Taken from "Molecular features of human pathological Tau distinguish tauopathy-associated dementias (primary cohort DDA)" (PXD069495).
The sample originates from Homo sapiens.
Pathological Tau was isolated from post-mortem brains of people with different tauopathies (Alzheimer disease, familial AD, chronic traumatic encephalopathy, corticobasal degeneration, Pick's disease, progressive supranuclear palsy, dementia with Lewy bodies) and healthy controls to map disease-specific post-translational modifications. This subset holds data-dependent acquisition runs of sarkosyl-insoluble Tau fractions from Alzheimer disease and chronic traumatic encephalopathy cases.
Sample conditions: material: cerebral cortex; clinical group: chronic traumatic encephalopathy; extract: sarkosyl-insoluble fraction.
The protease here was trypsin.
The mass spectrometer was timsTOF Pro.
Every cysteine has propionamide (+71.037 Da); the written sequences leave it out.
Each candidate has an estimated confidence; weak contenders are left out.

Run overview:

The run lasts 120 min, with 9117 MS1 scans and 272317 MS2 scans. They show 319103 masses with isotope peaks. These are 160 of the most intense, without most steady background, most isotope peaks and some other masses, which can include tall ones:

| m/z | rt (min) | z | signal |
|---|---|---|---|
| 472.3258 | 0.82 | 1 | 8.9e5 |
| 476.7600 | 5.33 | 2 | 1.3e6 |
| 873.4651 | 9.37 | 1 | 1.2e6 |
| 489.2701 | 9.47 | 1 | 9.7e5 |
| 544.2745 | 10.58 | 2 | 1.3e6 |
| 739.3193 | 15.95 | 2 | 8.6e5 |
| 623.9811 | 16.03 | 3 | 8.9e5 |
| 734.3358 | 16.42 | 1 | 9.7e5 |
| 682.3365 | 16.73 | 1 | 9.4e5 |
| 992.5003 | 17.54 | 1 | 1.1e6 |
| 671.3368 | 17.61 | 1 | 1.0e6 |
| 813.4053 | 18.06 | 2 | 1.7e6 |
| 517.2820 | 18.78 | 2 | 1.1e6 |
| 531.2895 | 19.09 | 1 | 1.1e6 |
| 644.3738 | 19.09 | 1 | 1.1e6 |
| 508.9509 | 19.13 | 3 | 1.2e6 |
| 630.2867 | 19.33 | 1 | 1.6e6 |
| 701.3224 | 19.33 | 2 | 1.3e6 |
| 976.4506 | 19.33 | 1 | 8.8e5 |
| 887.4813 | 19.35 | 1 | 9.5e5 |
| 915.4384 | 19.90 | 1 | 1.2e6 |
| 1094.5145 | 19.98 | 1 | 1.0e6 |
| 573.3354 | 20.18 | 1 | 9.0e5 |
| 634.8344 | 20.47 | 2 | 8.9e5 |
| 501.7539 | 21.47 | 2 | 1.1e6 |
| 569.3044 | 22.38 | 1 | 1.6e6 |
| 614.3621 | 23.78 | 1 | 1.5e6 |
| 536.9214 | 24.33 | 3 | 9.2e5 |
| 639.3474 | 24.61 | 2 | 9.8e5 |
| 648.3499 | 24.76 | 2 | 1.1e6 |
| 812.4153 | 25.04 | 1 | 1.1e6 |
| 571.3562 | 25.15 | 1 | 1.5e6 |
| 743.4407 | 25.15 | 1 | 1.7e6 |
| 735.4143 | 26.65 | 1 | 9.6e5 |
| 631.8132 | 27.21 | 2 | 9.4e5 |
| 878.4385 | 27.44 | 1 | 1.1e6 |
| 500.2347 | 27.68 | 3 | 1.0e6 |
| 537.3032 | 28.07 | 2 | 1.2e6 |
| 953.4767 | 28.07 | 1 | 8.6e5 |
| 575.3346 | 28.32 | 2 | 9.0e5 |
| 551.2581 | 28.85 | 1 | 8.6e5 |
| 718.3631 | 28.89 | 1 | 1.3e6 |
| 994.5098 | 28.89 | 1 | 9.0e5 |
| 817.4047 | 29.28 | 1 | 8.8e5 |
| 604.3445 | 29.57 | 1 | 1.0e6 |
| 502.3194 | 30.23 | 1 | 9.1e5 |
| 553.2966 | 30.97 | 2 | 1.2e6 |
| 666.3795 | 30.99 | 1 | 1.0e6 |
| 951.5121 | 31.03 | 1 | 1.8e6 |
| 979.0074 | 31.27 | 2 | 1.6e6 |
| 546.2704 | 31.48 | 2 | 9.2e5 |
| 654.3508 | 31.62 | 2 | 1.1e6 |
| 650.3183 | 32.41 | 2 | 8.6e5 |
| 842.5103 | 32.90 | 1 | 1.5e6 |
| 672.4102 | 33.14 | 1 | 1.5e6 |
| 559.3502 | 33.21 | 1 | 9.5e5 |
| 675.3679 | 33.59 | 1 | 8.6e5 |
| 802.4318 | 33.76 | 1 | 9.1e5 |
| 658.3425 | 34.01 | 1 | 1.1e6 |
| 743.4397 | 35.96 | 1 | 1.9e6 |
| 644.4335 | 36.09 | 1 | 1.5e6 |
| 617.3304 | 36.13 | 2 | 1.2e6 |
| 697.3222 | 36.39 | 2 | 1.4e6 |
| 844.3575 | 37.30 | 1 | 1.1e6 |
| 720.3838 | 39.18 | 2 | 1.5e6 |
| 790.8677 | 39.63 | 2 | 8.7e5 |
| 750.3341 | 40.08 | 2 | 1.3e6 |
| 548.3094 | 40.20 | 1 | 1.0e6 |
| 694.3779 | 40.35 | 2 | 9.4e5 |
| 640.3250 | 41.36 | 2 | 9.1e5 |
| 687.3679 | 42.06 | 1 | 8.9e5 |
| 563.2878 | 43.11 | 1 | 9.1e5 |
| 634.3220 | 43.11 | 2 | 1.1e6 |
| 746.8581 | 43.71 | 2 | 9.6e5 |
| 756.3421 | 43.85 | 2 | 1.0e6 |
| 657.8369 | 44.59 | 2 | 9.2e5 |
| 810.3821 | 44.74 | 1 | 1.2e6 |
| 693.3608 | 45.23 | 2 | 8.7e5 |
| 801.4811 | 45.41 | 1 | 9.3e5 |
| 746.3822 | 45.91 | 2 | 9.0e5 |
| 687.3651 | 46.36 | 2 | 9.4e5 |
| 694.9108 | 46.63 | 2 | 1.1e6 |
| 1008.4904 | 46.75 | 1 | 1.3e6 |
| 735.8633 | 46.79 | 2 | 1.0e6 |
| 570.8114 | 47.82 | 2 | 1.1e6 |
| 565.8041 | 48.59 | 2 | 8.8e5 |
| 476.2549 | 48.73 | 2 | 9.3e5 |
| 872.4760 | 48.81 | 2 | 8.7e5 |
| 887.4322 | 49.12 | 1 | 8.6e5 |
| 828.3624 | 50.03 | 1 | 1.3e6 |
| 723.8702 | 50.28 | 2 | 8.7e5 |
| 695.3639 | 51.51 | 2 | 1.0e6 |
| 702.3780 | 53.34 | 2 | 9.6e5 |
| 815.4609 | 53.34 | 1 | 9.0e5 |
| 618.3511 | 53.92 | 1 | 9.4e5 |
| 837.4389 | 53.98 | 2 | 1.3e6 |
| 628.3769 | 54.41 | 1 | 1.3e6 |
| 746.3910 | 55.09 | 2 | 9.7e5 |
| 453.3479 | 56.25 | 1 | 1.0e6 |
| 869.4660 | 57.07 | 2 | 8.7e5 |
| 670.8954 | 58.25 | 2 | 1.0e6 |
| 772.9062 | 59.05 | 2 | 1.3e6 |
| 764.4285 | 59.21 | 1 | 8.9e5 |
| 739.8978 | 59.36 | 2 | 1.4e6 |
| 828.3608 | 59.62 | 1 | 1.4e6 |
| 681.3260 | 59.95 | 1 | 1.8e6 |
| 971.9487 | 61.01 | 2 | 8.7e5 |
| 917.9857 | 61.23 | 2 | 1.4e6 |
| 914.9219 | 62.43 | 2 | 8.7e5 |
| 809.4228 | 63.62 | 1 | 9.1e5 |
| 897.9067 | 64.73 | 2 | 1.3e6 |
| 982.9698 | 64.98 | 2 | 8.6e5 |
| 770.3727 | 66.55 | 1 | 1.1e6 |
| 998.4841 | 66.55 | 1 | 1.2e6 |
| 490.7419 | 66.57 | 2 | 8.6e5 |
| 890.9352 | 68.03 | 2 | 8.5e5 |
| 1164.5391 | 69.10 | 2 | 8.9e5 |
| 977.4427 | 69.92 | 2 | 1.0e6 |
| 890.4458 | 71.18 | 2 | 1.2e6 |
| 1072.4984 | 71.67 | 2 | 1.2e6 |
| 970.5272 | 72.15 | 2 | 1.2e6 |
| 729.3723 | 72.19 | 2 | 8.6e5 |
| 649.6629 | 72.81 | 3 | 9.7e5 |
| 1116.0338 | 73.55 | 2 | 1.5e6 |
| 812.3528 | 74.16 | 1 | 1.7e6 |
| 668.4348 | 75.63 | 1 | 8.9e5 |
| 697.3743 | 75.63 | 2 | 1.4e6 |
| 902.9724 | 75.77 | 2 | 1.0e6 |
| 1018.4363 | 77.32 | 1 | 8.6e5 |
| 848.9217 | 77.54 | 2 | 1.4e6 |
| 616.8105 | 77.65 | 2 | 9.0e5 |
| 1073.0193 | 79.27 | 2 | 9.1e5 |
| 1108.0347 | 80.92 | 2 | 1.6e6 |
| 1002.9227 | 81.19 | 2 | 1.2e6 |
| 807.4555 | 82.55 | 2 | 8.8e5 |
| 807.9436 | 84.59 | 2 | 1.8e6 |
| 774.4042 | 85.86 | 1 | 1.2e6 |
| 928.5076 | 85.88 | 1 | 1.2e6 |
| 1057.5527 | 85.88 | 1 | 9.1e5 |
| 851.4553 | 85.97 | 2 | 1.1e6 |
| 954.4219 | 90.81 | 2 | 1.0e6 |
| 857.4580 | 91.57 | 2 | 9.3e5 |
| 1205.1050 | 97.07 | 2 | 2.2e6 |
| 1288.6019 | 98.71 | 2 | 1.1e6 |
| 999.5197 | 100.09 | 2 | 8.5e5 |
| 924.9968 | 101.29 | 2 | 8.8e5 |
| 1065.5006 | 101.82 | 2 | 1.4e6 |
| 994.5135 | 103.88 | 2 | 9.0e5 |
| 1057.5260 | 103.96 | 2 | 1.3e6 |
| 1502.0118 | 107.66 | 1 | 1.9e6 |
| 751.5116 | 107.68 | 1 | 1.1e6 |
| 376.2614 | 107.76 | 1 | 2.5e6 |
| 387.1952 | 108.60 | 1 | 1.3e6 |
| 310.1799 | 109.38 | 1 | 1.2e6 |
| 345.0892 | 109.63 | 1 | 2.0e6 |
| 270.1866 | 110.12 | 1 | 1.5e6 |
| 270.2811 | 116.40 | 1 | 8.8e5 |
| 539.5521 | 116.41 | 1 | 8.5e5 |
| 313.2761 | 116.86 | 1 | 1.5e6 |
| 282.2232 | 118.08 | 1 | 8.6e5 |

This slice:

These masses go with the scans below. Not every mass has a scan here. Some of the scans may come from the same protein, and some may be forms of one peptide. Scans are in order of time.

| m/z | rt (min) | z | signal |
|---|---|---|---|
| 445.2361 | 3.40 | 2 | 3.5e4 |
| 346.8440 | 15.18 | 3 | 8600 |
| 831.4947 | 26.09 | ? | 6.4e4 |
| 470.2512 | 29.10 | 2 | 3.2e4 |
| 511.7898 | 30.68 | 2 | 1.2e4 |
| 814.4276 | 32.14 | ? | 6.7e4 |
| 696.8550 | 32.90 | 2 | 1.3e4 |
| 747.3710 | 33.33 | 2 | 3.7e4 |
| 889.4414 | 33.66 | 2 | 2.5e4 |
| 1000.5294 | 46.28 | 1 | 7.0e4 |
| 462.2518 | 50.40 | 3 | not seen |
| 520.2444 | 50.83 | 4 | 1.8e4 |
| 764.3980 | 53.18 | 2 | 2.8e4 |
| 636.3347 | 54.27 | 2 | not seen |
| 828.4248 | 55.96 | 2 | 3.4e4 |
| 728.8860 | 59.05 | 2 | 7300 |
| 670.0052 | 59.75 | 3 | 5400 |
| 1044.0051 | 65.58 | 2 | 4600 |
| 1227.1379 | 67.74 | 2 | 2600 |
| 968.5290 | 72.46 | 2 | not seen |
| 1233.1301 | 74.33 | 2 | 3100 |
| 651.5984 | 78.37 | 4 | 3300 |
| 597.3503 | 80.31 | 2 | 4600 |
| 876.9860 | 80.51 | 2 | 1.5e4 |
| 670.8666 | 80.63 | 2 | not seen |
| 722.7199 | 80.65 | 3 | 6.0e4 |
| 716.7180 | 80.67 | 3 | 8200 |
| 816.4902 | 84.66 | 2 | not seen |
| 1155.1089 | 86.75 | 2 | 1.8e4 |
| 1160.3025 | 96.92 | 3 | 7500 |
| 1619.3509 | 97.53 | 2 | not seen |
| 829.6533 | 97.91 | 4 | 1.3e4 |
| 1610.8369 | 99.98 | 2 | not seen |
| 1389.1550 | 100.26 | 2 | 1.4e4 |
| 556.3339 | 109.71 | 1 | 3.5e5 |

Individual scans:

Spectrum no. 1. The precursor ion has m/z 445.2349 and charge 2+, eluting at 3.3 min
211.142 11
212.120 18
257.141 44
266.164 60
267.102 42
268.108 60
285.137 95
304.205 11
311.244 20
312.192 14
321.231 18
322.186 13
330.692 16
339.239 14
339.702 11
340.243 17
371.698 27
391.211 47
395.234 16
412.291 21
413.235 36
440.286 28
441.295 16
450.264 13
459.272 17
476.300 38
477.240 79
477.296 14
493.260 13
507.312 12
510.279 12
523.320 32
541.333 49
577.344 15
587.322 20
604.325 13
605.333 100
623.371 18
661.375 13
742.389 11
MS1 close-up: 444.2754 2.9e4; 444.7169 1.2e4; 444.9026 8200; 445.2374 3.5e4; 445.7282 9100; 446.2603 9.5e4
Fragment assignments: 267.102 [y2 +TM(+15.99)], 477.240 [y4 +PI], 605.333 [y5 +K], 742.389 [y6 +H], 371.698 [y6^2], 285.137 [b2 +FH], 413.235 [b3 +K], 510.279 [b4 +P], 623.371 [b5 +I], 312.192 [b5^2], 587.322 [y5-H2O], 339.702 [y6-CH4SO^2], 493.260 [b4-NH3], 257.141 [a2], 266.164 [internal HK], 339.239 [internal KPI], 440.286 [internal KPIT], 476.300 [internal HKPI]
Putative IDs:
1. FHKPITM(+15.99)	high
Source protein: Ankyrin-2 (ANK2, Q01484) (or a close relative)

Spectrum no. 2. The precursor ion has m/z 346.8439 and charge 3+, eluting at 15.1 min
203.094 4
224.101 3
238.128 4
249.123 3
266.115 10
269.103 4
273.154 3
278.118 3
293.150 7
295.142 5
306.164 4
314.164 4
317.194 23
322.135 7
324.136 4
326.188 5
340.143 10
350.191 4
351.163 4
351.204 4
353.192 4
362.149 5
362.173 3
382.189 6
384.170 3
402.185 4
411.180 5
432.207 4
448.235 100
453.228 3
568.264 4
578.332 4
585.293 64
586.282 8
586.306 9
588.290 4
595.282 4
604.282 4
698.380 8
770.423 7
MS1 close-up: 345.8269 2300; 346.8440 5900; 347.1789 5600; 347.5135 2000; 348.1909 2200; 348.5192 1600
Fragment assignments: 317.194 [y3 +AAR], 448.235 [y4 +M], 585.293 [y5 +H], 293.150 [y5^2], 698.380 [y6 +L], 568.264 [y5-NH3], 340.143 [internal HMA], 382.189 [internal LHM], 411.180 [internal HMAA], 453.228 [internal ALHM]
Putative IDs:
1. GET(-18.01)ALHMAAR	very low
2. GE(-18.01)TALHMAAR	very low
The peaks do not settle the modification site.
Source protein: Ankyrin-2 (ANK2, Q01484) (or a close relative), if the peptide is right

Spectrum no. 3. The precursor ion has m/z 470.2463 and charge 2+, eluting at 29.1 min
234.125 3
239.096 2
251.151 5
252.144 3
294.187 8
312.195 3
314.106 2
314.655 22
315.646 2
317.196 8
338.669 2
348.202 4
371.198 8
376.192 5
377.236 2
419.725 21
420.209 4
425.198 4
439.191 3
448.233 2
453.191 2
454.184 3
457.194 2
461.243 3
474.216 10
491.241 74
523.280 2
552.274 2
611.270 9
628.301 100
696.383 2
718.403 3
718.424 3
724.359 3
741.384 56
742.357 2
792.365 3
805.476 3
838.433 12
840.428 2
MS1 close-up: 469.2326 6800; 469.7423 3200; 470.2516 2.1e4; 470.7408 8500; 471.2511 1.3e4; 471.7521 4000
Fragment assignments: 317.196 [y3 +AAR], 491.241 [y4 +C], 628.301 [y5 +H], 314.655 [y5^2], 741.384 [y6 +L], 371.198 [y6^2], 838.433 [y7 +P], 419.725 [y7^2], 312.195 [b3 +TPL], 474.216 [y4-NH3], 611.270 [y5-NH3], 724.359 [y6-NH3], 294.187 [b3-H2O], 338.669 [b6-H2O^2], 461.243 [parent-H2O^2], 251.151 [internal LH], 425.198 [internal LHC]
Putative IDs:
1. TPLHCAAR	high
Source protein: Ankyrin-2 (ANK2, Q01484) (or a close relative)

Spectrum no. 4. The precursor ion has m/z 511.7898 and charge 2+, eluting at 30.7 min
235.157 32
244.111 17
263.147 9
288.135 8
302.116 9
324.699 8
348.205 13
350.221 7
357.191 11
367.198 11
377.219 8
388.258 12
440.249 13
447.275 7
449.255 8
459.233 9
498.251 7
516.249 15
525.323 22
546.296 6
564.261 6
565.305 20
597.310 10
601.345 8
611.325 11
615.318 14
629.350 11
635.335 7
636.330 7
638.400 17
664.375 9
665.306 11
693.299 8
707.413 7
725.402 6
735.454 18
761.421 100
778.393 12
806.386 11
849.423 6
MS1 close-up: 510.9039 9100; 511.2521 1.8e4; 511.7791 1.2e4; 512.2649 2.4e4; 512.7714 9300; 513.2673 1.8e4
Fragment assignments: 388.258 [y4], 525.323 [y5 +H], 638.400 [y6 +L], 735.454 [y7 +P], 288.135 [b3 +GFT(-18.01)], 635.335 [b6 +PLH]
Putative IDs:
1. GFT(-18.01)PLHVAAK	low
Source protein: Ankyrin-2 (ANK2, Q01484) (or a close relative), if the peptide is right

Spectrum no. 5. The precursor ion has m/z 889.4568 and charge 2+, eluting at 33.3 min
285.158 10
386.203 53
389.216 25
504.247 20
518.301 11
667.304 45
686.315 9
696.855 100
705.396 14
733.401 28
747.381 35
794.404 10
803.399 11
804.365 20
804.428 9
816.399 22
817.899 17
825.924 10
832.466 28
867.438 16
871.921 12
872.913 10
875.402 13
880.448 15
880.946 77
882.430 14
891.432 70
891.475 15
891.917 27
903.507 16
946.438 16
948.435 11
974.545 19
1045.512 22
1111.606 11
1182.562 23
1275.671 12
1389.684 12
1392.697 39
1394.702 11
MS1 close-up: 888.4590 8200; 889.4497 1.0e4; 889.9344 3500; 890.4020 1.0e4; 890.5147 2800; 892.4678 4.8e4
Fragment assignments: 389.216 [y3 +NQK], 504.247 [y4 +D], 667.304 [y5 +Y], 804.365 [y6 +H], 875.402 [y7 +A], 946.438 [y8 +A], 1045.512 [y9 +V], 1182.562 [y10 +H], 1392.697 [y12 +PL], 696.855 [y12^2], 747.381 [y13^2 +T], 285.158 [b3 +NGL], 386.203 [b4 +T], 733.401 [b7 +PLH], 832.466 [b8 +V], 903.507 [b9 +A], 974.545 [b10 +A], 1111.606 [b11 +H], 1389.684 [b13 +YD], 816.399 [b15^2 +NQ], 880.448 [parent-H2O^2], 880.946 [parent-NH3^2]
Putative IDs:
1. NGLTPLHVAAHYDNQK	high
Source protein: Ankyrin-2 (ANK2, Q01484)

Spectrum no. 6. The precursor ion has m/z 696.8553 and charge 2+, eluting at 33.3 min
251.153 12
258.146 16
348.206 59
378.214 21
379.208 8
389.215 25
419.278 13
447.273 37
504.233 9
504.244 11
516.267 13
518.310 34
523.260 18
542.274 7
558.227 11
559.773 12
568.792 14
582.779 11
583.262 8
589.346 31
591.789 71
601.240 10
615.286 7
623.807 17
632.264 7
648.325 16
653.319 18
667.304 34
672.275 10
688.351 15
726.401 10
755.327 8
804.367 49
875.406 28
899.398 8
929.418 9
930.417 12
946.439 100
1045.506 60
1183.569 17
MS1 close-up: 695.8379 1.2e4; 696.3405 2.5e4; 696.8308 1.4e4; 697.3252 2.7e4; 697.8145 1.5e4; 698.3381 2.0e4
Against scan 5, the neutral mass is about 385.20 Da lighter. Recurring here: that scan's y3, y4, y5, y6, y7, y8 and y9. Shifted by that mass: scan 5's b7 to 348.206 (b3 here), b8 to 447.273 (b4 here), b9 to 518.310 (b5 here), b10 to 589.346 (b6 here), b11 to 726.401 (b7 here).
Fragment assignments: 389.215 [y3 +NQK], 504.244 [y4 +D], 667.304 [y5 +Y], 804.367 [y6 +H], 875.406 [y7 +A], 946.439 [y8 +A], 1045.506 [y9 +V], 523.260 [y9^2], 591.789 [y10^2 +H], 648.325 [y11^2 +L], 348.206 [b3 +PLH], 447.273 [b4 +V], 518.310 [b5 +A], 589.346 [b6 +A], 726.401 [b7 +H], 559.773 [b10^2 +YDN], 623.807 [b11^2 +Q], 258.146 [y2-NH3], 929.418 [y8-NH3], 582.779 [y10-H2O^2], 615.286 [b11-NH3^2], 419.278 [a4], 688.351 [parent-NH3^2], 251.153 [internal LH], 379.208 [internal HVAA]
Putative IDs:
1. PLHVAAHYDNQK	high
Source protein: Ankyrin-2 (ANK2, Q01484) (or a close relative)

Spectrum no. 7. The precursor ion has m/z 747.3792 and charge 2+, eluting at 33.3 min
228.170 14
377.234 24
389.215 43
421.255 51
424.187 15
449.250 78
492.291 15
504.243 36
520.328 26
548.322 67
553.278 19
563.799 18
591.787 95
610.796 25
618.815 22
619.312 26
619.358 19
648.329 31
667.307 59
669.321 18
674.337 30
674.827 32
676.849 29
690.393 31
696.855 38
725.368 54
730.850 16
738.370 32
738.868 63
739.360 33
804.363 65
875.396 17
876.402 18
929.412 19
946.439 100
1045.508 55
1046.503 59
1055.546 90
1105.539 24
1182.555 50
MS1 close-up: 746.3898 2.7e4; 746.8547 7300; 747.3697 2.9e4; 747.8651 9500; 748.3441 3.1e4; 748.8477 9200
Relative to scan 6, the neutral mass is about 101.05 Da heavier. Shared peaks include that scan's y4, y5, y6, y7, y8, y9, y10^2 and y11^2. Shifted by that mass: that scan's b3 to 449.250 (b4 here), b4 to 548.322 (b5 here), b5 to 619.358 (b6 here), b6 to 690.393 (b7 here).
Fragment assignments: 389.215 [y3 +NQK], 504.243 [y4 +D], 667.307 [y5 +Y], 804.363 [y6 +H], 875.396 [y7 +A], 946.439 [y8 +A], 1045.508 [y9 +V], 1182.555 [y10 +H], 591.787 [y10^2], 648.329 [y11^2 +L], 696.855 [y12^2 +P], 449.250 [b4], 548.322 [b5 +V], 619.358 [b6 +A], 690.393 [b7 +A], 1105.539 [b10 +HYD], 553.278 [b10^2], 929.412 [y8-NH3], 421.255 [a4], 520.328 [a5], 738.370 [parent-H2O^2], 738.868 [parent-NH3^2], 876.402 [y7+i], 1046.503 [y9+i]
Putative IDs:
1. TPLHVAAHYDNQK	high
Source protein: Ankyrin-2 (ANK2, Q01484) (or a close relative)

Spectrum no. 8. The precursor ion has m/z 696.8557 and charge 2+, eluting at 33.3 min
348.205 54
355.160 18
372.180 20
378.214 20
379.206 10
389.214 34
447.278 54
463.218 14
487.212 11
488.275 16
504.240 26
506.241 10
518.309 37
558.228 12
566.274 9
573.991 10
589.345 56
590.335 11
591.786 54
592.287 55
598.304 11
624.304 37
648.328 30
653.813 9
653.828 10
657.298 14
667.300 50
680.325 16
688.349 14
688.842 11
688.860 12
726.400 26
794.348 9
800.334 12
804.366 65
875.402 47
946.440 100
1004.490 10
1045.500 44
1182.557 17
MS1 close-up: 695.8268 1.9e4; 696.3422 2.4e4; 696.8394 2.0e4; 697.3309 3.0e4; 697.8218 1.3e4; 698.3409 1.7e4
Same precursor as scan 6 and at about the same time. The peaks in common include that scan's y4, y5, y6, y7, y8, y9, y10^2 and y11^2.
Fragment assignments: 389.214 [y3 +NQK], 504.240 [y4 +D], 667.300 [y5 +Y], 804.366 [y6 +H], 875.402 [y7 +A], 946.440 [y8 +A], 1045.500 [y9 +V], 1182.557 [y10 +H], 591.786 [y10^2], 648.328 [y11^2 +L], 348.205 [b3 +PLH], 447.278 [b4 +V], 518.309 [b5 +A], 589.345 [b6 +A], 726.400 [b7 +H], 1004.490 [b9 +YD], 487.212 [y4-NH3], 688.349 [parent-NH3^2], 379.206 [internal HVAA], 592.287 [y10^2+i]
Putative IDs:
1. PLHVAAHYDNQK	high
Source protein: Ankyrin-2 (ANK2, Q01484) (or a close relative)

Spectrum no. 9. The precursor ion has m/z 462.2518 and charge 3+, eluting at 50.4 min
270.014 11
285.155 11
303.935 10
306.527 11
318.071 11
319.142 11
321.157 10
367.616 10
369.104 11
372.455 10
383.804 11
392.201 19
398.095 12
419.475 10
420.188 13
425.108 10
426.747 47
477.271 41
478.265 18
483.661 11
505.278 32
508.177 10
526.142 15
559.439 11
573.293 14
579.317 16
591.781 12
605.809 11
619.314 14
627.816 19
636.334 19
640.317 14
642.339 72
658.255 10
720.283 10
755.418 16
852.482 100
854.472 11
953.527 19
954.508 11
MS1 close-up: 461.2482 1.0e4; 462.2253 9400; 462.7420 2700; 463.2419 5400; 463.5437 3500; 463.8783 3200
Fragment assignments: 321.157 [y2 +CK], 392.201 [y3 +A], 505.278 [y4 +I], 642.339 [y5 +H], 755.418 [y6 +L], 852.482 [y7 +P], 426.747 [y7^2], 953.527 [y8 +T], 477.271 [y8^2], 579.317 [y10^2 +GF], 636.334 [y11^2 +N], 285.155 [b3 +LNG], 627.816 [y11-NH3^2], 319.142 [internal NGF], 420.188 [internal NGFT]
Putative IDs:
1. LNGFTPLHIACK	high
Source protein: Ankyrin-2 (ANK2, Q01484) (or a close relative)

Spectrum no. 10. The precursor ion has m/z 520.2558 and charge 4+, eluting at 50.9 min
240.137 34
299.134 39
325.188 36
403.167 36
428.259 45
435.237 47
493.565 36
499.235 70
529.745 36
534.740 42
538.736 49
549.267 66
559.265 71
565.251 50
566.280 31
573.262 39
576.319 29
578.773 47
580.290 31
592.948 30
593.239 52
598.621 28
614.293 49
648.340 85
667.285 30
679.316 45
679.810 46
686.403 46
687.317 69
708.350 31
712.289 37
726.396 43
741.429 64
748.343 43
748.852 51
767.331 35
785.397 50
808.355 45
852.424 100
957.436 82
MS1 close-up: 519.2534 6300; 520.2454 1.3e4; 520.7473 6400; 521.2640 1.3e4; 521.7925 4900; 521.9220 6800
Fragment assignments: 549.267 [y4], 648.340 [y5 +V], 785.397 [y6 +H], 957.436 [y8 +GD], 578.773 [y10^2 +AQ], 614.293 [y11^2 +A], 679.810 [y12^2 +M], 748.343 [y13^2 +H], 499.235 [y13^3], 534.740 [y9-NH3^2], 580.290 [b12-H2O^2], 403.167 [internal VEC], 435.237 [internal SPLH]
Putative IDs:
1. NGLSPLHMAAQGDHVECVK as its M+1 isotope	low
2. N(+0.98)GLSPLHMAAQGDHVECVK	very low
The extra dalton could be deamidation or an isotope peak.
Source protein: Ankyrin-2 (ANK2, Q01484)

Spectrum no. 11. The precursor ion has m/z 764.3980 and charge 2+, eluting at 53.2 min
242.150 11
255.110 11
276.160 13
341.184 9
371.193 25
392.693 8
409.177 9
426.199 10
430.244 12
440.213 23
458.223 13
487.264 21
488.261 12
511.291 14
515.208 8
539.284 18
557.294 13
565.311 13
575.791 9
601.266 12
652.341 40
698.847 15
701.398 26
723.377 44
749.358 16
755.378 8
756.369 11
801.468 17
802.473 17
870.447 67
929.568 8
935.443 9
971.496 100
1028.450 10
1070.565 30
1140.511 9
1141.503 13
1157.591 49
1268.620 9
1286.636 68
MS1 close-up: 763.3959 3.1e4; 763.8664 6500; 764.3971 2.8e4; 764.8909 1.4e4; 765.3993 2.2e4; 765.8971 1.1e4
Fragment assignments: 565.311 [y4], 652.341 [y5 +S], 723.377 [y6 +A], 870.447 [y7 +F], 971.496 [y8 +T], 1070.565 [y9 +V], 1157.591 [y10 +S], 1286.636 [y11 +E], 242.150 [b2 +IQ], 371.193 [b3 +E], 458.223 [b4 +S], 557.294 [b5 +V], 1268.620 [y11-H2O], 698.847 [y12-H2O^2], 440.213 [b4-H2O], 539.284 [b5-H2O]
Putative IDs:
1. IQESVTFASQVYR	high
Source protein: Ankyrin-2 (ANK2, Q01484)

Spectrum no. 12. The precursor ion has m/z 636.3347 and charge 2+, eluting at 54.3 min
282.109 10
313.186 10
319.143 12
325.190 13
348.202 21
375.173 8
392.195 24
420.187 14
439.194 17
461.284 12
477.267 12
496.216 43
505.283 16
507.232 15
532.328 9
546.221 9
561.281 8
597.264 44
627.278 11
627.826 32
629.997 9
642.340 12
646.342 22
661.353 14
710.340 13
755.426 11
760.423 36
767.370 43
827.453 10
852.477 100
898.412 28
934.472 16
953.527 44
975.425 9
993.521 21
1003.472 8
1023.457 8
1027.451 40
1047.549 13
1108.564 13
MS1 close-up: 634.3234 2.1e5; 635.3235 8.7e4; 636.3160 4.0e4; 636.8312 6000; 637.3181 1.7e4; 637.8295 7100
Relative to scan 9, the neutral mass is about 113.08 Da lighter. Recurring here: that scan's y3, y4, y5, y6, y7, y8 and y8^2.
Fragment assignments: 392.195 [y3 +ACK], 505.283 [y4 +I], 642.340 [y5 +H], 755.426 [y6 +L], 852.477 [y7 +P], 953.527 [y8 +T], 477.267 [y8^2], 319.143 [b3 +NGF], 420.187 [b4 +T], 375.173 [y3-NH3], 934.472 [b9-NH3], 627.826 [parent-NH3^2], 348.202 [internal PLH], 532.328 [internal PLHIA]
Putative IDs:
1. NGFTPLHIACK	high
Source protein: Ankyrin-2 (ANK2, Q01484) (or a close relative)

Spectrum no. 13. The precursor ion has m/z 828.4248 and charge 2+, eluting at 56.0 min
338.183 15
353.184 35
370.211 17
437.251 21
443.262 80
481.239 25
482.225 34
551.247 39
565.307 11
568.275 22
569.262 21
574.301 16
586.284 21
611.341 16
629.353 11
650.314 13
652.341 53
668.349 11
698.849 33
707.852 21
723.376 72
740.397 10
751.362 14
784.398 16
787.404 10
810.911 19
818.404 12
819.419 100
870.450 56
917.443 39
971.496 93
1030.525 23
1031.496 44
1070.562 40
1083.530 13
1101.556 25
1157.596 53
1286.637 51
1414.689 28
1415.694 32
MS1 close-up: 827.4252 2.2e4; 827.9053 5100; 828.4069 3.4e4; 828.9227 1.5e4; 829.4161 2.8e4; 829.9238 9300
Compared with scan 11, this peptide measures about 128.05 Da heavier. The peaks in common include scan 11's y4, y5, y6, y7, y8, y9, y10 and y11. Moved by the same mass: scan 11's b2 to 370.211 (b3 here), b4 to 586.284 (b5 here).
Fragment assignments: 338.183 [y2 +YR], 437.251 [y3 +V], 565.307 [y4 +Q], 652.341 [y5 +S], 723.376 [y6 +A], 870.450 [y7 +F], 971.496 [y8 +T], 1070.562 [y9 +V], 1157.596 [y10 +S], 1286.637 [y11 +E], 1414.689 [y12 +Q], 707.852 [y12^2], 370.211 [b3 +QIQ], 586.284 [b5 +ES], 698.849 [y12-H2O^2], 353.184 [b3-NH3], 481.239 [b4-H2O], 482.225 [b4-NH3], 568.275 [b5-H2O], 569.262 [b5-NH3], 819.419 [parent-H2O^2], 1415.694 [y12+i]
Putative IDs:
1. QIQESVTFASQVYR	high
Source protein: Ankyrin-2 (ANK2, Q01484)
Looks chimeric with: LEQGQAIDDLMPAQK/2 at m/z 828.92, with 443.262 [y4], 574.301 [y5], 740.397 [b7], 917.443 [y8], 1030.525 [y9], 1083.530 [b10], 1101.556 [y10]

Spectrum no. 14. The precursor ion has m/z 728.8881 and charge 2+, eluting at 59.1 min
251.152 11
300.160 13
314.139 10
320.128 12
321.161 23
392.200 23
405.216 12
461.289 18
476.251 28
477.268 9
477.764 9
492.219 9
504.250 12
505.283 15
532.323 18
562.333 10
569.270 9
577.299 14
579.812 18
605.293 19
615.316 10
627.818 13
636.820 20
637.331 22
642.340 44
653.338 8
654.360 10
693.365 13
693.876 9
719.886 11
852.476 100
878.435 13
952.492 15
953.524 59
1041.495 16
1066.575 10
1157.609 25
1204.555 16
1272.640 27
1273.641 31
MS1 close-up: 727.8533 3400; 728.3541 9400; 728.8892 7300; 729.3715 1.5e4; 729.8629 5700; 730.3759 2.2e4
Against scan 9, this peptide measures about 72.03 Da heavier. Shared peaks include scan 9's y2, y3, y4, y5, y7, y8 and y8^2.
Fragment assignments: 321.161 [y2 +CK], 392.200 [y3 +A], 505.283 [y4 +I], 642.340 [y5 +H], 852.476 [y7 +PL], 953.524 [y8 +T], 477.268 [y8^2], 1157.609 [y10 +GF], 1272.640 [y11 +N(+0.98)], 636.820 [y11^2], 693.365 [y12^2 +L], 300.160 [b3 +ALN(+0.98)], 504.250 [b5 +GF], 605.293 [b6 +T], 952.492 [b9 +PLH], 627.818 [y11-H2O^2], 476.251 [a5], 577.299 [a6], 719.886 [parent-H2O^2], 251.152 [internal LH], 461.289 [internal PLHI], 532.323 [internal PLHIA], 1273.641 [y11+i]
Putative IDs:
1. ALN(+0.98)GFTPLHIACK	high
Source protein: Ankyrin-2 (ANK2, Q01484) (or a close relative)

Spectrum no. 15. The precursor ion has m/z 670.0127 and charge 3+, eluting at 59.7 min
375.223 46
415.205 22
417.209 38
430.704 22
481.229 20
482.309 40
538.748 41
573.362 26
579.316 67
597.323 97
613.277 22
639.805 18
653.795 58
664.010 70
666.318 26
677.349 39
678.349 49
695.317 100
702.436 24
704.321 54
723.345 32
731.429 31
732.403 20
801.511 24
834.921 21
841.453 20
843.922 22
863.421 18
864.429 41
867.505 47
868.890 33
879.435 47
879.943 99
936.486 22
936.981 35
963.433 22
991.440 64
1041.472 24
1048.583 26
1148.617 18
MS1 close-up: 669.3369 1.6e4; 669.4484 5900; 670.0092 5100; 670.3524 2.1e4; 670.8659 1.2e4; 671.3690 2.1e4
Fragment assignments: 375.223 [y3 +LDK], 702.436 [y6 +TLL], 801.511 [y7 +V], 1148.617 [y10 +TDM], 843.922 [y15^2], 879.435 [y16^2 +A], 666.318 [b6], 723.345 [b7 +G], 430.704 [b8^2 +H], 481.229 [b9^2 +T], 538.748 [b10^2 +D], 653.795 [b12^2 +MV], 704.321 [b13^2 +T], 834.921 [y15-H2O^2], 695.317 [b13-H2O^2], 664.010 [parent-H2O^3], 879.943 [y16^2+i]
Putative IDs:
1. HLASQEGHTDMVTLLLDK	high
Source protein: Ankyrin-2 (ANK2, Q01484)

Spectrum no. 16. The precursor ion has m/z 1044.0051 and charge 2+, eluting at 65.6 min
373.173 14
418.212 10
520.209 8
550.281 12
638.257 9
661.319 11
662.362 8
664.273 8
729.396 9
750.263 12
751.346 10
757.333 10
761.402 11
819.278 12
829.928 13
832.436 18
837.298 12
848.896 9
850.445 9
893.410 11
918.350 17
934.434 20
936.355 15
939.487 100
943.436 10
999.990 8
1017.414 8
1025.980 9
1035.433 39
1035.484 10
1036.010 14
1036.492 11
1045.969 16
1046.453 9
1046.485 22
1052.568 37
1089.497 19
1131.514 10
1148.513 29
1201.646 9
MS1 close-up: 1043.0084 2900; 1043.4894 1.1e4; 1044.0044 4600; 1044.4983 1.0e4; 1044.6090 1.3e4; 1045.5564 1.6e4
Fragment assignments: 939.487 [y9], 1052.568 [y10 +I], 373.173 [b4], 520.209 [b5 +M(+15.99)], 750.263 [b7 +DD], 837.298 [b8 +S], 936.355 [b9 +V], 1035.433 [b10 +V], 1148.513 [b11 +I], 848.896 [b16^2], 819.278 [b8-H2O], 918.350 [b9-H2O], 1017.414 [b10-H2O], 934.434 [b18-NH3^2], 1035.484 [parent-NH3^2]
Putative IDs:
1. DSAVM(+15.99)DDSVVIPSHQVSTLA	fairly high
Source protein: Ankyrin-2 (ANK2, Q01484)

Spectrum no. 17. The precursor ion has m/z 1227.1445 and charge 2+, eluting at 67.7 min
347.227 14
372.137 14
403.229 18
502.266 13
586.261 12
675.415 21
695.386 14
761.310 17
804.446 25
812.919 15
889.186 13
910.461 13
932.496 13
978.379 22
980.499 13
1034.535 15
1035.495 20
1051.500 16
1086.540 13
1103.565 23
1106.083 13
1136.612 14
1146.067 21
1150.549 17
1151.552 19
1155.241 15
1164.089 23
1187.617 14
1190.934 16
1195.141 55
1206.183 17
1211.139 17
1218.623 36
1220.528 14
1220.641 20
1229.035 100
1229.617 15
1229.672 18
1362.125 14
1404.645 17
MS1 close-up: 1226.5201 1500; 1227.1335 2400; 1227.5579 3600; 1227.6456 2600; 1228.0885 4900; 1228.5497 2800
Fragment assignments: 347.227 [y3 +VTK], 675.415 [y6 +TNI], 804.446 [y7 +E], 932.496 [y9 +GA], 1106.083 [y20^2], 1103.565 [b20^2], 695.386 [b6-CH4SO], 1195.141 [parent-CH4SO^2], 1218.623 [parent-NH3^2]
Putative IDs:
1. KNQM(+15.99)QIASTLLNYGAETNIVTK	fairly high
Source protein: Ankyrin-2 (ANK2, Q01484)

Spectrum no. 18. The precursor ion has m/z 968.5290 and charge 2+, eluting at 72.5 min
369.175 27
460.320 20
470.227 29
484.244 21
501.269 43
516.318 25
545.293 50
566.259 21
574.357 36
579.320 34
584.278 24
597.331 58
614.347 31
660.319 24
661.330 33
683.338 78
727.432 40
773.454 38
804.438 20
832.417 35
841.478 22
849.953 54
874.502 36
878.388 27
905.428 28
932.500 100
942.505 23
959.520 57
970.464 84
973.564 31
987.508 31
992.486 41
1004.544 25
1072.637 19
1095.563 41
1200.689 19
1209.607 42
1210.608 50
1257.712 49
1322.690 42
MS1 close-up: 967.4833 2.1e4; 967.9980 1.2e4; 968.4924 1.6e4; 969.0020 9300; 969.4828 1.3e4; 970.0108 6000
Fragment assignments: 460.320 [y4], 574.357 [y5 +N], 804.438 [y7 +ET], 932.500 [y9 +GA], 1095.563 [y10 +Y], 1209.607 [y11 +N], 1322.690 [y12 +L], 501.269 [b5], 614.347 [b6 +L], 727.432 [b7 +L], 841.478 [b8 +N], 1004.544 [b9 +Y], 484.244 [b5-NH3], 597.331 [b6-NH3], 987.508 [b9-NH3], 959.520 [parent-H2O^2], 1210.608 [y11+i]
Putative IDs:
1. QIASTLLNYGAETNIVTK	fairly high
Source protein: Ankyrin-2 (ANK2, Q01484)

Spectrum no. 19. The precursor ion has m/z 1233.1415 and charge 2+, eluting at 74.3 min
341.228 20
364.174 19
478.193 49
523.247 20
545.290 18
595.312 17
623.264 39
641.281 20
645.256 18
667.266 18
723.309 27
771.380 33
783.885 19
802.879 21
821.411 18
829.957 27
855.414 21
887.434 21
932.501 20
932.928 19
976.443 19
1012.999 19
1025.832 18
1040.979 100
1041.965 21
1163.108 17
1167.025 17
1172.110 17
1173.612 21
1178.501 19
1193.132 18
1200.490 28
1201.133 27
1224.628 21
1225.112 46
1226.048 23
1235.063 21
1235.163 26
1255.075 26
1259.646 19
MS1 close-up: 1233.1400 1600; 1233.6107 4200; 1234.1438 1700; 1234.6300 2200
Fragment assignments: 1224.628 [parent-NH3^2]
Putative IDs:
1. KNQMQIASTLLNYGAETNIVTK(+27.99)	very low
2. PSQQPVLM(+15.99)TEPSLNPREIREK	very low
3. K(+27.99)NQMQIASTLLNYGAETNIVTK	very low
Source protein: Ankyrin-2 (ANK2, Q01484), if the peptide is right

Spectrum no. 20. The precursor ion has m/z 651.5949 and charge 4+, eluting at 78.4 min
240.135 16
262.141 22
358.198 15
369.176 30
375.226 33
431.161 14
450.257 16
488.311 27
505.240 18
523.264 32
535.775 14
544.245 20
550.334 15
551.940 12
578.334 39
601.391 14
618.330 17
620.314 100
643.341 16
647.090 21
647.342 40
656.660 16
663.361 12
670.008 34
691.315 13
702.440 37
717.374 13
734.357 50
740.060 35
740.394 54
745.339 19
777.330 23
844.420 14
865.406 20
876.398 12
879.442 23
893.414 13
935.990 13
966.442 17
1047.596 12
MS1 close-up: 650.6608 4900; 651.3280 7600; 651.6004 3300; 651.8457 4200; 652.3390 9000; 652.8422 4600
Against scan 15, the neutral mass is about 595.33 Da heavier. Shared peaks include scan 15's y3, y6 and y16^2.
Fragment assignments: 262.141 [y2 +DK], 375.226 [y3 +L], 488.311 [y4 +L], 601.391 [y5 +L], 702.440 [y6 +T], 1047.596 [y9 +DMV], 643.341 [y11^2 +HT], 879.442 [y16^2], 935.990 [y17^2 +L], 670.008 [y18^3 +H], 740.060 [y20^3 +PL], 358.198 [y3-NH3], 369.176 [b4-NH3], 578.334 [b6-H2O], 450.257 [b9-H2O^2], 893.414 [b17-NH3^2], 647.090 [parent-H2O^4], 647.342 [parent-NH3^4], 740.394 [y20^3+i]
Putative IDs:
1. QGVTPLHLASQEGHTDMVTLLLDK	fairly high
Source protein: Ankyrin-2 (ANK2, Q01484)

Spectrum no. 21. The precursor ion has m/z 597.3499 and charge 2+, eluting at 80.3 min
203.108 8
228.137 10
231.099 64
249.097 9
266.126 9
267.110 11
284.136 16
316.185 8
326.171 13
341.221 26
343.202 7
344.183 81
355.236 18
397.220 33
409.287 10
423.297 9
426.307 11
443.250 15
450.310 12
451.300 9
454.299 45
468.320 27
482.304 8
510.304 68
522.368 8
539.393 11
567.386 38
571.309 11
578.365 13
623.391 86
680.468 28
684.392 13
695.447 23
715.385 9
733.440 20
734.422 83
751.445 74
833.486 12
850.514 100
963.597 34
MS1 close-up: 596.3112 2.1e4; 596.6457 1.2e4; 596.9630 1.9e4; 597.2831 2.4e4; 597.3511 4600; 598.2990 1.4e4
Fragment assignments: 284.136 [y2 +QH], 397.220 [y3 +L], 510.304 [y4 +L], 623.391 [y5 +L], 751.445 [y6 +Q], 850.514 [y7 +V], 963.597 [y8 +I], 482.304 [y8^2], 231.099 [b2 +TE], 344.183 [b3 +I], 443.250 [b4 +V], 571.309 [b5 +Q], 684.392 [b6 +L], 266.126 [y2-H2O], 267.110 [y2-NH3], 734.422 [y6-NH3], 833.486 [y7-NH3], 326.171 [b3-H2O], 316.185 [a3], 341.221 [internal IVQ], 355.236 [internal QLL], 468.320 [internal QLLL]
Putative IDs:
1. TEIVQLLLQH	high
Source protein: Ankyrin-2 (ANK2, Q01484)

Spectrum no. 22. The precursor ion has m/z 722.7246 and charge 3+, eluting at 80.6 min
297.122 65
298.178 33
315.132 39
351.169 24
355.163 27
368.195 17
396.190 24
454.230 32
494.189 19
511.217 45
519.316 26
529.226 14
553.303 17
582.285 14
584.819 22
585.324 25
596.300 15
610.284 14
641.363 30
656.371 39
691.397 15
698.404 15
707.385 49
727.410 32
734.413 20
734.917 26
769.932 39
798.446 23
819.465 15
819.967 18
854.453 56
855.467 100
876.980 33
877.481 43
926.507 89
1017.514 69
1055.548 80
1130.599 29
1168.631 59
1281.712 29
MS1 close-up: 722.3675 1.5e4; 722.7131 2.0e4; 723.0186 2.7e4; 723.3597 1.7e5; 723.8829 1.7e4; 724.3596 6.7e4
Fragment assignments: 519.316 [y5], 656.371 [y6 +H], 727.410 [y7 +A], 798.446 [y8 +A], 855.467 [y9 +G], 926.507 [y10 +A], 1055.548 [y11 +E], 1168.631 [y12 +L], 584.819 [y12^2], 1281.712 [y13 +L], 641.363 [y13^2], 734.413 [y15^2 +SV], 769.932 [y16^2 +A], 819.465 [y17^2 +V], 876.980 [y18^2 +D], 315.132 [b3 +EGQ], 529.226 [b5 +VD], 297.122 [b3-H2O], 396.190 [b4-H2O], 511.217 [b5-H2O], 610.284 [b6-H2O], 585.324 [y12^2+i], 734.917 [y15^2+i], 819.967 [y17^2+i], 877.481 [y18^2+i]
Putative IDs:
1. EGQVDVASVLLEAGAAHSLATK	high
Source protein: Ankyrin-2 (ANK2, Q01484)

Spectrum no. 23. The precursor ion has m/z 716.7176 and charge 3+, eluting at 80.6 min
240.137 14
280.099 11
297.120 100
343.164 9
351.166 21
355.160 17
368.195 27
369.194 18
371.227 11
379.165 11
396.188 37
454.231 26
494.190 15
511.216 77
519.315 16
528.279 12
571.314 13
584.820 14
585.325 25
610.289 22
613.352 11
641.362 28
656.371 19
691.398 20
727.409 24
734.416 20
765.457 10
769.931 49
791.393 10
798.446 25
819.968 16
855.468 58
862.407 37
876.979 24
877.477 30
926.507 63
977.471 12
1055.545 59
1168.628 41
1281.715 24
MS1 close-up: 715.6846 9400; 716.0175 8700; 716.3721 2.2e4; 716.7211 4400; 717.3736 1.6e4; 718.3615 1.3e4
Relative to scan 22, this peptide measures about 18.02 Da lighter. The peaks in common include scan 22's y11, y12, y12^2, y13, y13^2, y15^2, y16^2 and y18^2. Moved by the same mass: scan 22's b5 to 511.216.
Fragment assignments: 519.315 [y5], 656.371 [y6 +H], 727.409 [y7 +A], 798.446 [y8 +A], 855.468 [y9 +G], 926.507 [y10 +A], 1055.545 [y11 +E], 528.279 [y11^2], 1168.628 [y12 +L], 584.820 [y12^2], 1281.715 [y13 +L], 641.362 [y13^2], 734.416 [y15^2 +SV], 769.931 [y16^2 +A], 876.979 [y18^2 +DV], 297.120 [b3 +(-18.01)-EGQ], 396.188 [b4 +V], 511.216 [b5 +D], 610.289 [b6 +V], 379.165 [b4-NH3], 494.190 [b5-NH3], 368.195 [a4], 371.227 [internal ASVL], 877.477 [y18^2+i]
Putative IDs:
1. (-18.01)-EGQVDVASVLLEAGAAHSLATK	medium
Source protein: Ankyrin-2 (ANK2, Q01484), if the peptide is right

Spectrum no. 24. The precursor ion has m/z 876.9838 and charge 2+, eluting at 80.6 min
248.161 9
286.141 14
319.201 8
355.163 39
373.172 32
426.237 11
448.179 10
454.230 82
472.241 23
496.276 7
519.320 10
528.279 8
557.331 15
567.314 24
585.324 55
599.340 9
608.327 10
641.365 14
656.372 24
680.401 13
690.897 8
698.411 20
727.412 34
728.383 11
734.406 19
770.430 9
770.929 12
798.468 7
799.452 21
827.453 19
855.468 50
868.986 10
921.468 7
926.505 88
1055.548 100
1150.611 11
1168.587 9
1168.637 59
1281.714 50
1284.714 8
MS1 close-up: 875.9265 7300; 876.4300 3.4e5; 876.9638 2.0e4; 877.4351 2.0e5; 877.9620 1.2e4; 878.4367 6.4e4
Relative to scan 22, the neutral mass is about 413.20 Da lighter. Shared peaks include scan 22's y7, y9, y10, y11, y12, y13, y13^2 and y15^2.
Fragment assignments: 248.161 [y2 +TK], 319.201 [y3 +A], 519.320 [y5 +SL], 656.372 [y6 +H], 727.412 [y7 +A], 855.468 [y9 +GA], 926.505 [y10 +A], 1055.548 [y11 +E], 528.279 [y11^2], 1168.637 [y12 +L], 1281.714 [y13 +L], 641.365 [y13^2], 690.897 [y14^2 +V], 734.406 [y15^2 +S], 286.141 [b3 +DVA], 373.172 [b4 +S], 472.241 [b5 +V], 585.324 [b6 +L], 698.411 [b7 +L], 827.453 [b8 +E], 1150.611 [y12-H2O], 355.163 [b4-H2O], 454.230 [b5-H2O], 567.314 [b6-H2O], 680.401 [b7-H2O], 557.331 [a6], 799.452 [a8]
Putative IDs:
1. DVASVLLEAGAAHSLATK	high
Source protein: Ankyrin-2 (ANK2, Q01484)

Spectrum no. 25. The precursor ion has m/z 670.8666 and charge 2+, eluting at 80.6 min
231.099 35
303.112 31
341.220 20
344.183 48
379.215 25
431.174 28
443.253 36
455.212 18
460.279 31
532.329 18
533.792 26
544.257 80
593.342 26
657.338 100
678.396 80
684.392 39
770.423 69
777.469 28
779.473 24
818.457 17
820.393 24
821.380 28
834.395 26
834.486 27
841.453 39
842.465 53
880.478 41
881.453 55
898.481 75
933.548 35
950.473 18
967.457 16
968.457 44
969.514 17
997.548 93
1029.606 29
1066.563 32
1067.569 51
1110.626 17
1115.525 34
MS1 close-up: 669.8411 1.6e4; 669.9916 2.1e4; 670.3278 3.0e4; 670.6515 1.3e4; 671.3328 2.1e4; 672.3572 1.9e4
Relative to scan 21, the neutral mass is about 147.03 Da heavier. Shared peaks include scan 21's b2, b3, b4 and b6. Moved by the same mass: that scan's y2 to 431.174 (y3 here), y3 to 544.257 (y4 here), y4 to 657.338 (y5 here), y5 to 770.423 (y6 here), y6 to 898.481 (y7 here).
Fragment assignments: 303.112 [y2 +HM(+15.99)], 431.174 [y3 +Q], 544.257 [y4 +L], 657.338 [y5 +L], 770.423 [y6 +L], 898.481 [y7 +Q], 997.548 [y8 +V], 1110.626 [y9 +I], 231.099 [b2 +TE], 344.183 [b3 +I], 443.253 [b4 +V], 684.392 [b6 +QL], 593.342 [y5-CH4SO], 834.486 [y7-CH4SO], 881.453 [y7-NH3], 933.548 [y8-CH4SO], 779.473 [b7-H2O], 341.220 [internal IVQ]
Putative IDs:
1. TEIVQLLLQHM(+15.99)	high
Source protein: Ankyrin-2 (ANK2, Q01484)

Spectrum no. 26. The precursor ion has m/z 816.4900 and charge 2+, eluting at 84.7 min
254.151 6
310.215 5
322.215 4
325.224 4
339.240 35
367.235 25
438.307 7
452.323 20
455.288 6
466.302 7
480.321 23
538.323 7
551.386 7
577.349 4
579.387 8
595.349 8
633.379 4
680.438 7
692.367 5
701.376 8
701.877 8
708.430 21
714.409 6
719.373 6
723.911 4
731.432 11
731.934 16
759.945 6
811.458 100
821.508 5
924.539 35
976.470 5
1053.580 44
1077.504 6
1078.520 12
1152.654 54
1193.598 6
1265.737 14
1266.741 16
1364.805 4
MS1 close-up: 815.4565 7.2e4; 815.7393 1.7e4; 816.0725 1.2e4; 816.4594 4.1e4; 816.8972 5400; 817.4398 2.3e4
Fragment assignments: 577.349 [y5], 714.409 [y6 +H], 811.458 [y7 +P], 924.539 [y8 +I], 1053.580 [y9 +E], 1152.654 [y10 +V], 1265.737 [y11 +I], 633.379 [y11^2], 1364.805 [y12 +V], 731.432 [y13^2 +P], 759.945 [y14^2 +G], 367.235 [b4], 480.321 [b5 +I], 579.387 [b6 +V], 708.430 [b7 +E], 821.508 [b8 +I], 339.240 [a4], 452.323 [a5], 680.438 [a7], 254.151 [internal GPV], 310.215 [internal PVI], 455.288 [internal IVEI], 538.323 [internal PVIVE], 731.934 [y13^2+i], 1266.741 [y11+i]
Putative IDs:
1. LGPVIVEIPHFAALR	high
Source protein: Ankyrin-2 (ANK2, Q01484)

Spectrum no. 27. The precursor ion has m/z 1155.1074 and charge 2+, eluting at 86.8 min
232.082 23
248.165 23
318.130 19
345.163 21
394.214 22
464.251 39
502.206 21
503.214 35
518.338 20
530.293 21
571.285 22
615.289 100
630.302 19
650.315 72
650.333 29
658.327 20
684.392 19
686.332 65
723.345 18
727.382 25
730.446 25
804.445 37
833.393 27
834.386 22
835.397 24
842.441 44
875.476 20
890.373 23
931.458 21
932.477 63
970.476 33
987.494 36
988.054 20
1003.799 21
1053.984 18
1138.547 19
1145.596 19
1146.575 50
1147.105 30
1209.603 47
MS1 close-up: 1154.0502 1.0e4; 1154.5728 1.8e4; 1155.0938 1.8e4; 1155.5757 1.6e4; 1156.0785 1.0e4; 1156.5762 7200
Compared with scan 18, this peptide measures about 373.16 Da heavier. Recurring here: scan 18's y7 and y11. Shifted by that mass: that scan's b6 to 987.494 (b9 here).
Fragment assignments: 248.165 [y2 +TK], 804.445 [y7], 875.476 [y8 +A], 1209.603 [y11 +NYG], 502.206 [b4], 615.289 [b5 +I], 686.332 [b6 +A], 987.494 [b9 +STL], 970.476 [b9-NH3], 1146.575 [parent-NH3^2]
Putative IDs:
1. NQMQIASTLLNYGAETNIVTK	fairly high
Source protein: Ankyrin-2 (ANK2, Q01484)

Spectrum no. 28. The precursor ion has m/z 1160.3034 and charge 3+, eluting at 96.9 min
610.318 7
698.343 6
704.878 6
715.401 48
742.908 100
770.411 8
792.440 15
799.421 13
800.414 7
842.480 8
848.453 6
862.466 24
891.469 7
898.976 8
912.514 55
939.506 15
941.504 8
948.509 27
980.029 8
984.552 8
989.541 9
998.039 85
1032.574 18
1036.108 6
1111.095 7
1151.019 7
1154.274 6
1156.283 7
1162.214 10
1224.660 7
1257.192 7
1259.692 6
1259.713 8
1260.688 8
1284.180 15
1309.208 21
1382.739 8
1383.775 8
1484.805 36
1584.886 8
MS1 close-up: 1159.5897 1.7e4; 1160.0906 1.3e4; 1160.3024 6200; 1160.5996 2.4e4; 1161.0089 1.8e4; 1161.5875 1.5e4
Fragment assignments: 715.401 [y7], 862.466 [y8 +F], 1032.574 [y10 +AV], 1259.692 [y12 +VQ], 1484.805 [y14 +PQ], 742.908 [y14^2], 792.440 [y15^2 +V], 1284.180 [y26^2], 799.421 [b7], 912.514 [b8 +I], 704.878 [b14^2], 848.453 [b17^2 +LSS], 898.976 [b18^2 +T], 948.509 [b19^2 +V], 998.039 [b20^2 +V], 1309.208 [b26^2], 1382.739 [b27^2 +F], 939.506 [b19-H2O^2], 989.541 [b20-NH3^2], 1154.274 [parent-H2O^3], 1260.688 [y12+i]
Putative IDs:
1. IKQDSNLIGPEGGVLSSTVVPQVQAVFPEGALTK	fairly high
Source protein: Ankyrin-2 (ANK2, Q01484)

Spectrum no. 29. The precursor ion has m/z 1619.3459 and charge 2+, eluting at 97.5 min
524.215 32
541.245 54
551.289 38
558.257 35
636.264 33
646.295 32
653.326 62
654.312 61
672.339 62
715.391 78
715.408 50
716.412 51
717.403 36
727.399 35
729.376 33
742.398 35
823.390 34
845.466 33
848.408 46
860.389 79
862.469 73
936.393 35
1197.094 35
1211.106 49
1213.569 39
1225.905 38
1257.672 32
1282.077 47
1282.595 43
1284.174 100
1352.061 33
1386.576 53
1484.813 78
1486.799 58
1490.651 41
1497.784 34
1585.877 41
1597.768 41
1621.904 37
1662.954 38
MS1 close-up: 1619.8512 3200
Relative to scan 28, this peptide measures about 241.21 Da lighter. The peaks in common include scan 28's y7, y8, y14 and y26^2.
Fragment assignments: 715.391 [y7], 862.469 [y8 +F], 1484.813 [y14], 1284.174 [y26^2], 1497.784 [y30^2], 558.257 [b5], 653.326 [b6-H2O], 654.312 [b6-NH3]
Putative IDs:
1. QDSNLIGPEGGVLSSTVVPQVQAVFPEGALTK	low
Source protein: Ankyrin-2 (ANK2, Q01484), if the peptide is right

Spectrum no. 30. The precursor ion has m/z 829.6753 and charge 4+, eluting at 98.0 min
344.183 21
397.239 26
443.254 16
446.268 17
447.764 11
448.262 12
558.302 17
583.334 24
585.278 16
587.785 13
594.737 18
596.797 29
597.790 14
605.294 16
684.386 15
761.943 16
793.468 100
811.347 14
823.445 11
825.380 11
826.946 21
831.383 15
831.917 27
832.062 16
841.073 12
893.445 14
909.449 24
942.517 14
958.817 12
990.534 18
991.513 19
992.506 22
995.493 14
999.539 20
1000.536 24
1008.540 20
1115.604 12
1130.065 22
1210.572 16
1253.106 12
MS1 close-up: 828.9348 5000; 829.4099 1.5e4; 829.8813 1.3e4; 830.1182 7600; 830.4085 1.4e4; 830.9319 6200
Fragment assignments: 446.268 [y4], 583.334 [y5 +H], 793.468 [y7 +PL], 397.239 [y7^2], 447.764 [y8^2 +T], 893.445 [y17^2], 991.513 [y27^3], 344.183 [b3 +TEI], 443.254 [b4 +V], 684.386 [b6 +QL], 1130.065 [b21^2], 1253.106 [b23-H2O^2], 448.262 [y8^2+i]
Putative IDs:
1. TEIVQLLLQHM(+15.99)AHPDAATTN(+0.98)GYTPLHISAR	low
Source protein: Ankyrin-2 (ANK2, Q01484), if the peptide is right

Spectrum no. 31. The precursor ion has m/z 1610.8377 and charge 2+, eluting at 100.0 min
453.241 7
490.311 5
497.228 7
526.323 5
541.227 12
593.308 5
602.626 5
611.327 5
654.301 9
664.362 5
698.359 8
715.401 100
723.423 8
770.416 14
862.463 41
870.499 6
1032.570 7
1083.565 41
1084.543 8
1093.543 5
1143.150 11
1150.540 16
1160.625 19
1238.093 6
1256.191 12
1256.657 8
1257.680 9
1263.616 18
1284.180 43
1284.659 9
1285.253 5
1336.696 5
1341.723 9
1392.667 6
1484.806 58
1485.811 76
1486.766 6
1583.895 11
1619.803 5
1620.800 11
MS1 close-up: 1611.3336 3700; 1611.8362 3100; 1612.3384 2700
Against scan 28, the neutral mass is about 258.23 Da lighter. Shared peaks include scan 28's y7, y8, y10, y14 and y26^2. Moved by the same mass: that scan's b8 to 654.301 (b6 here).
Fragment assignments: 715.401 [y7], 862.463 [y8 +F], 1032.570 [y10 +AV], 1160.625 [y11 +Q], 1484.806 [y14 +PQV], 1583.895 [y15 +V], 1284.180 [y26^2], 541.227 [b5], 654.301 [b6 +I], 1150.540 [b12], 1263.616 [b13 +L], 698.359 [y7-NH3], 1619.803 [b17-H2O], 1620.800 [b17-NH3], 453.241 [internal PQVQ], 1485.811 [y14+i]
Putative IDs:
1. (-17.03)-QDSNLIGPEGGVLSSTVVPQVQAVFPEGALTK	fairly high
Source protein: Ankyrin-2 (ANK2, Q01484)

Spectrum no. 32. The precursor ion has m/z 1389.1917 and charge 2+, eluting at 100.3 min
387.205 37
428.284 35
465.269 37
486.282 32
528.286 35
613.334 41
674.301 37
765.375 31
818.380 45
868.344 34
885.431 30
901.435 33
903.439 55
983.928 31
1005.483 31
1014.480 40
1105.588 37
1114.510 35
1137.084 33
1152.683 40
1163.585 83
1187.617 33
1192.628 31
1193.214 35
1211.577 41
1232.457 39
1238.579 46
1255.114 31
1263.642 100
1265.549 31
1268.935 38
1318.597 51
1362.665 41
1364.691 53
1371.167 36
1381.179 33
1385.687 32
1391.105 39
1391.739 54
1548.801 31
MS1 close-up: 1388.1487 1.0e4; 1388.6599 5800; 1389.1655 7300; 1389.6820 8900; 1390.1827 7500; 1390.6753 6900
Fragment assignments: 465.269 [y4], 1364.691 [y13], 1548.801 [y15 +AL], 387.205 [b3 +LSW], 901.435 [b8], 1211.577 [b11-H2O]
Putative IDs:
1. LSWGTENLDNVALSSSPIHSGFLVSF	low
Source protein: Ankyrin-2 (ANK2, Q01484), if the peptide is right

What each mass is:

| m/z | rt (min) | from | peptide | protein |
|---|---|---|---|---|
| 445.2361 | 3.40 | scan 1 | FHKPITM(+15.99) | ANK2 (or a close relative) |
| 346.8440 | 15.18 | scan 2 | GET(-18.01)ALHMAAR (only a guess) | ANK2 (or a close relative), if the peptide is right |
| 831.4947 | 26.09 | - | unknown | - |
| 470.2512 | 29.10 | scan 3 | TPLHCAAR | ANK2 (or a close relative) |
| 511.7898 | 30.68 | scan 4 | GFT(-18.01)PLHVAAK (only a guess) | ANK2 (or a close relative), if the peptide is right |
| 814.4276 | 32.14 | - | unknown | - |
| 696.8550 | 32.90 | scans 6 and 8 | PLHVAAHYDNQK | ANK2 (or a close relative) |
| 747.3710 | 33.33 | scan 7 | TPLHVAAHYDNQK | ANK2 (or a close relative) |
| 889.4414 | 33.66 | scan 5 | NGLTPLHVAAHYDNQK | ANK2 |
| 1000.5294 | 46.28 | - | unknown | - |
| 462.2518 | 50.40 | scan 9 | LNGFTPLHIACK | ANK2 (or a close relative) |
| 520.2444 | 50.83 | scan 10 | NGLSPLHMAAQGDHVECVK as its M+1 isotope (uncertain) | ANK2 |
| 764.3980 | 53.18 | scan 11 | IQESVTFASQVYR | ANK2 |
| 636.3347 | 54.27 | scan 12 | NGFTPLHIACK | ANK2 (or a close relative) |
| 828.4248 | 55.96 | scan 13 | QIQESVTFASQVYR | ANK2 |
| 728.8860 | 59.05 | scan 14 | ALN(+0.98)GFTPLHIACK | ANK2 (or a close relative) |
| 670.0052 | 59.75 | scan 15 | HLASQEGHTDMVTLLLDK | ANK2 |
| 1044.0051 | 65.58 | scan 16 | DSAVM(+15.99)DDSVVIPSHQVSTLA | ANK2 |
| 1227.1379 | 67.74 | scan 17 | KNQM(+15.99)QIASTLLNYGAETNIVTK | ANK2 |
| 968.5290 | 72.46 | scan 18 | QIASTLLNYGAETNIVTK | ANK2 |
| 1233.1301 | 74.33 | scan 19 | KNQMQIASTLLNYGAETNIVTK(+27.99) (only a guess) | ANK2, if the peptide is right |
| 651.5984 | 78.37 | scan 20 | QGVTPLHLASQEGHTDMVTLLLDK | ANK2 |
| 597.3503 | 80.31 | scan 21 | TEIVQLLLQH | ANK2 |
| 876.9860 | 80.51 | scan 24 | DVASVLLEAGAAHSLATK | ANK2 |
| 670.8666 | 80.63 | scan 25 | TEIVQLLLQHM(+15.99) | ANK2 |
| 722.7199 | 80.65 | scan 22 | EGQVDVASVLLEAGAAHSLATK | ANK2 |
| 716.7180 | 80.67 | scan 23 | (-18.01)-EGQVDVASVLLEAGAAHSLATK (uncertain) | ANK2, if the peptide is right |
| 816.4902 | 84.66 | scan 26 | LGPVIVEIPHFAALR | ANK2 |
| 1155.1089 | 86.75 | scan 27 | NQMQIASTLLNYGAETNIVTK | ANK2 |
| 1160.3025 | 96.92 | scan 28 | IKQDSNLIGPEGGVLSSTVVPQVQAVFPEGALTK | ANK2 |
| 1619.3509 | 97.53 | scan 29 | QDSNLIGPEGGVLSSTVVPQVQAVFPEGALTK (uncertain) | ANK2, if the peptide is right |
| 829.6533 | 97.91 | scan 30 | TEIVQLLLQHM(+15.99)AHPDAATTN(+0.98)GYTPLHISAR (only a guess) | ANK2, if the peptide is right |
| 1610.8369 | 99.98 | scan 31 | (-17.03)-QDSNLIGPEGGVLSSTVVPQVQAVFPEGALTK | ANK2 |
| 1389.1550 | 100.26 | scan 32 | LSWGTENLDNVALSSSPIHSGFLVSF (uncertain) | ANK2, if the peptide is right |
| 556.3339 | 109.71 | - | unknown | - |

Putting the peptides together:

- Scans 1, 3, 5, 6, 7, 8, 9, 10, 11, 12, 13, 14, 15, 16, 17, 18, 20, 21, 22, 24, 25, 26, 27, 28 and 31: 24 peptides of Ankyrin-2 (ANK2, Q01484). These scans cover residues 301-308, 331-349, 395-407, 510-520, 540-561, 595-610, 639-684, 918-937, 1074-1088, 1157-1190, 1229-1235 and 1306-1319 of its 3957 residues. 7 of the peptides could also come from a close relative. Scans 2, 4, 19, 23, 29, 30 and 32 may belong here too.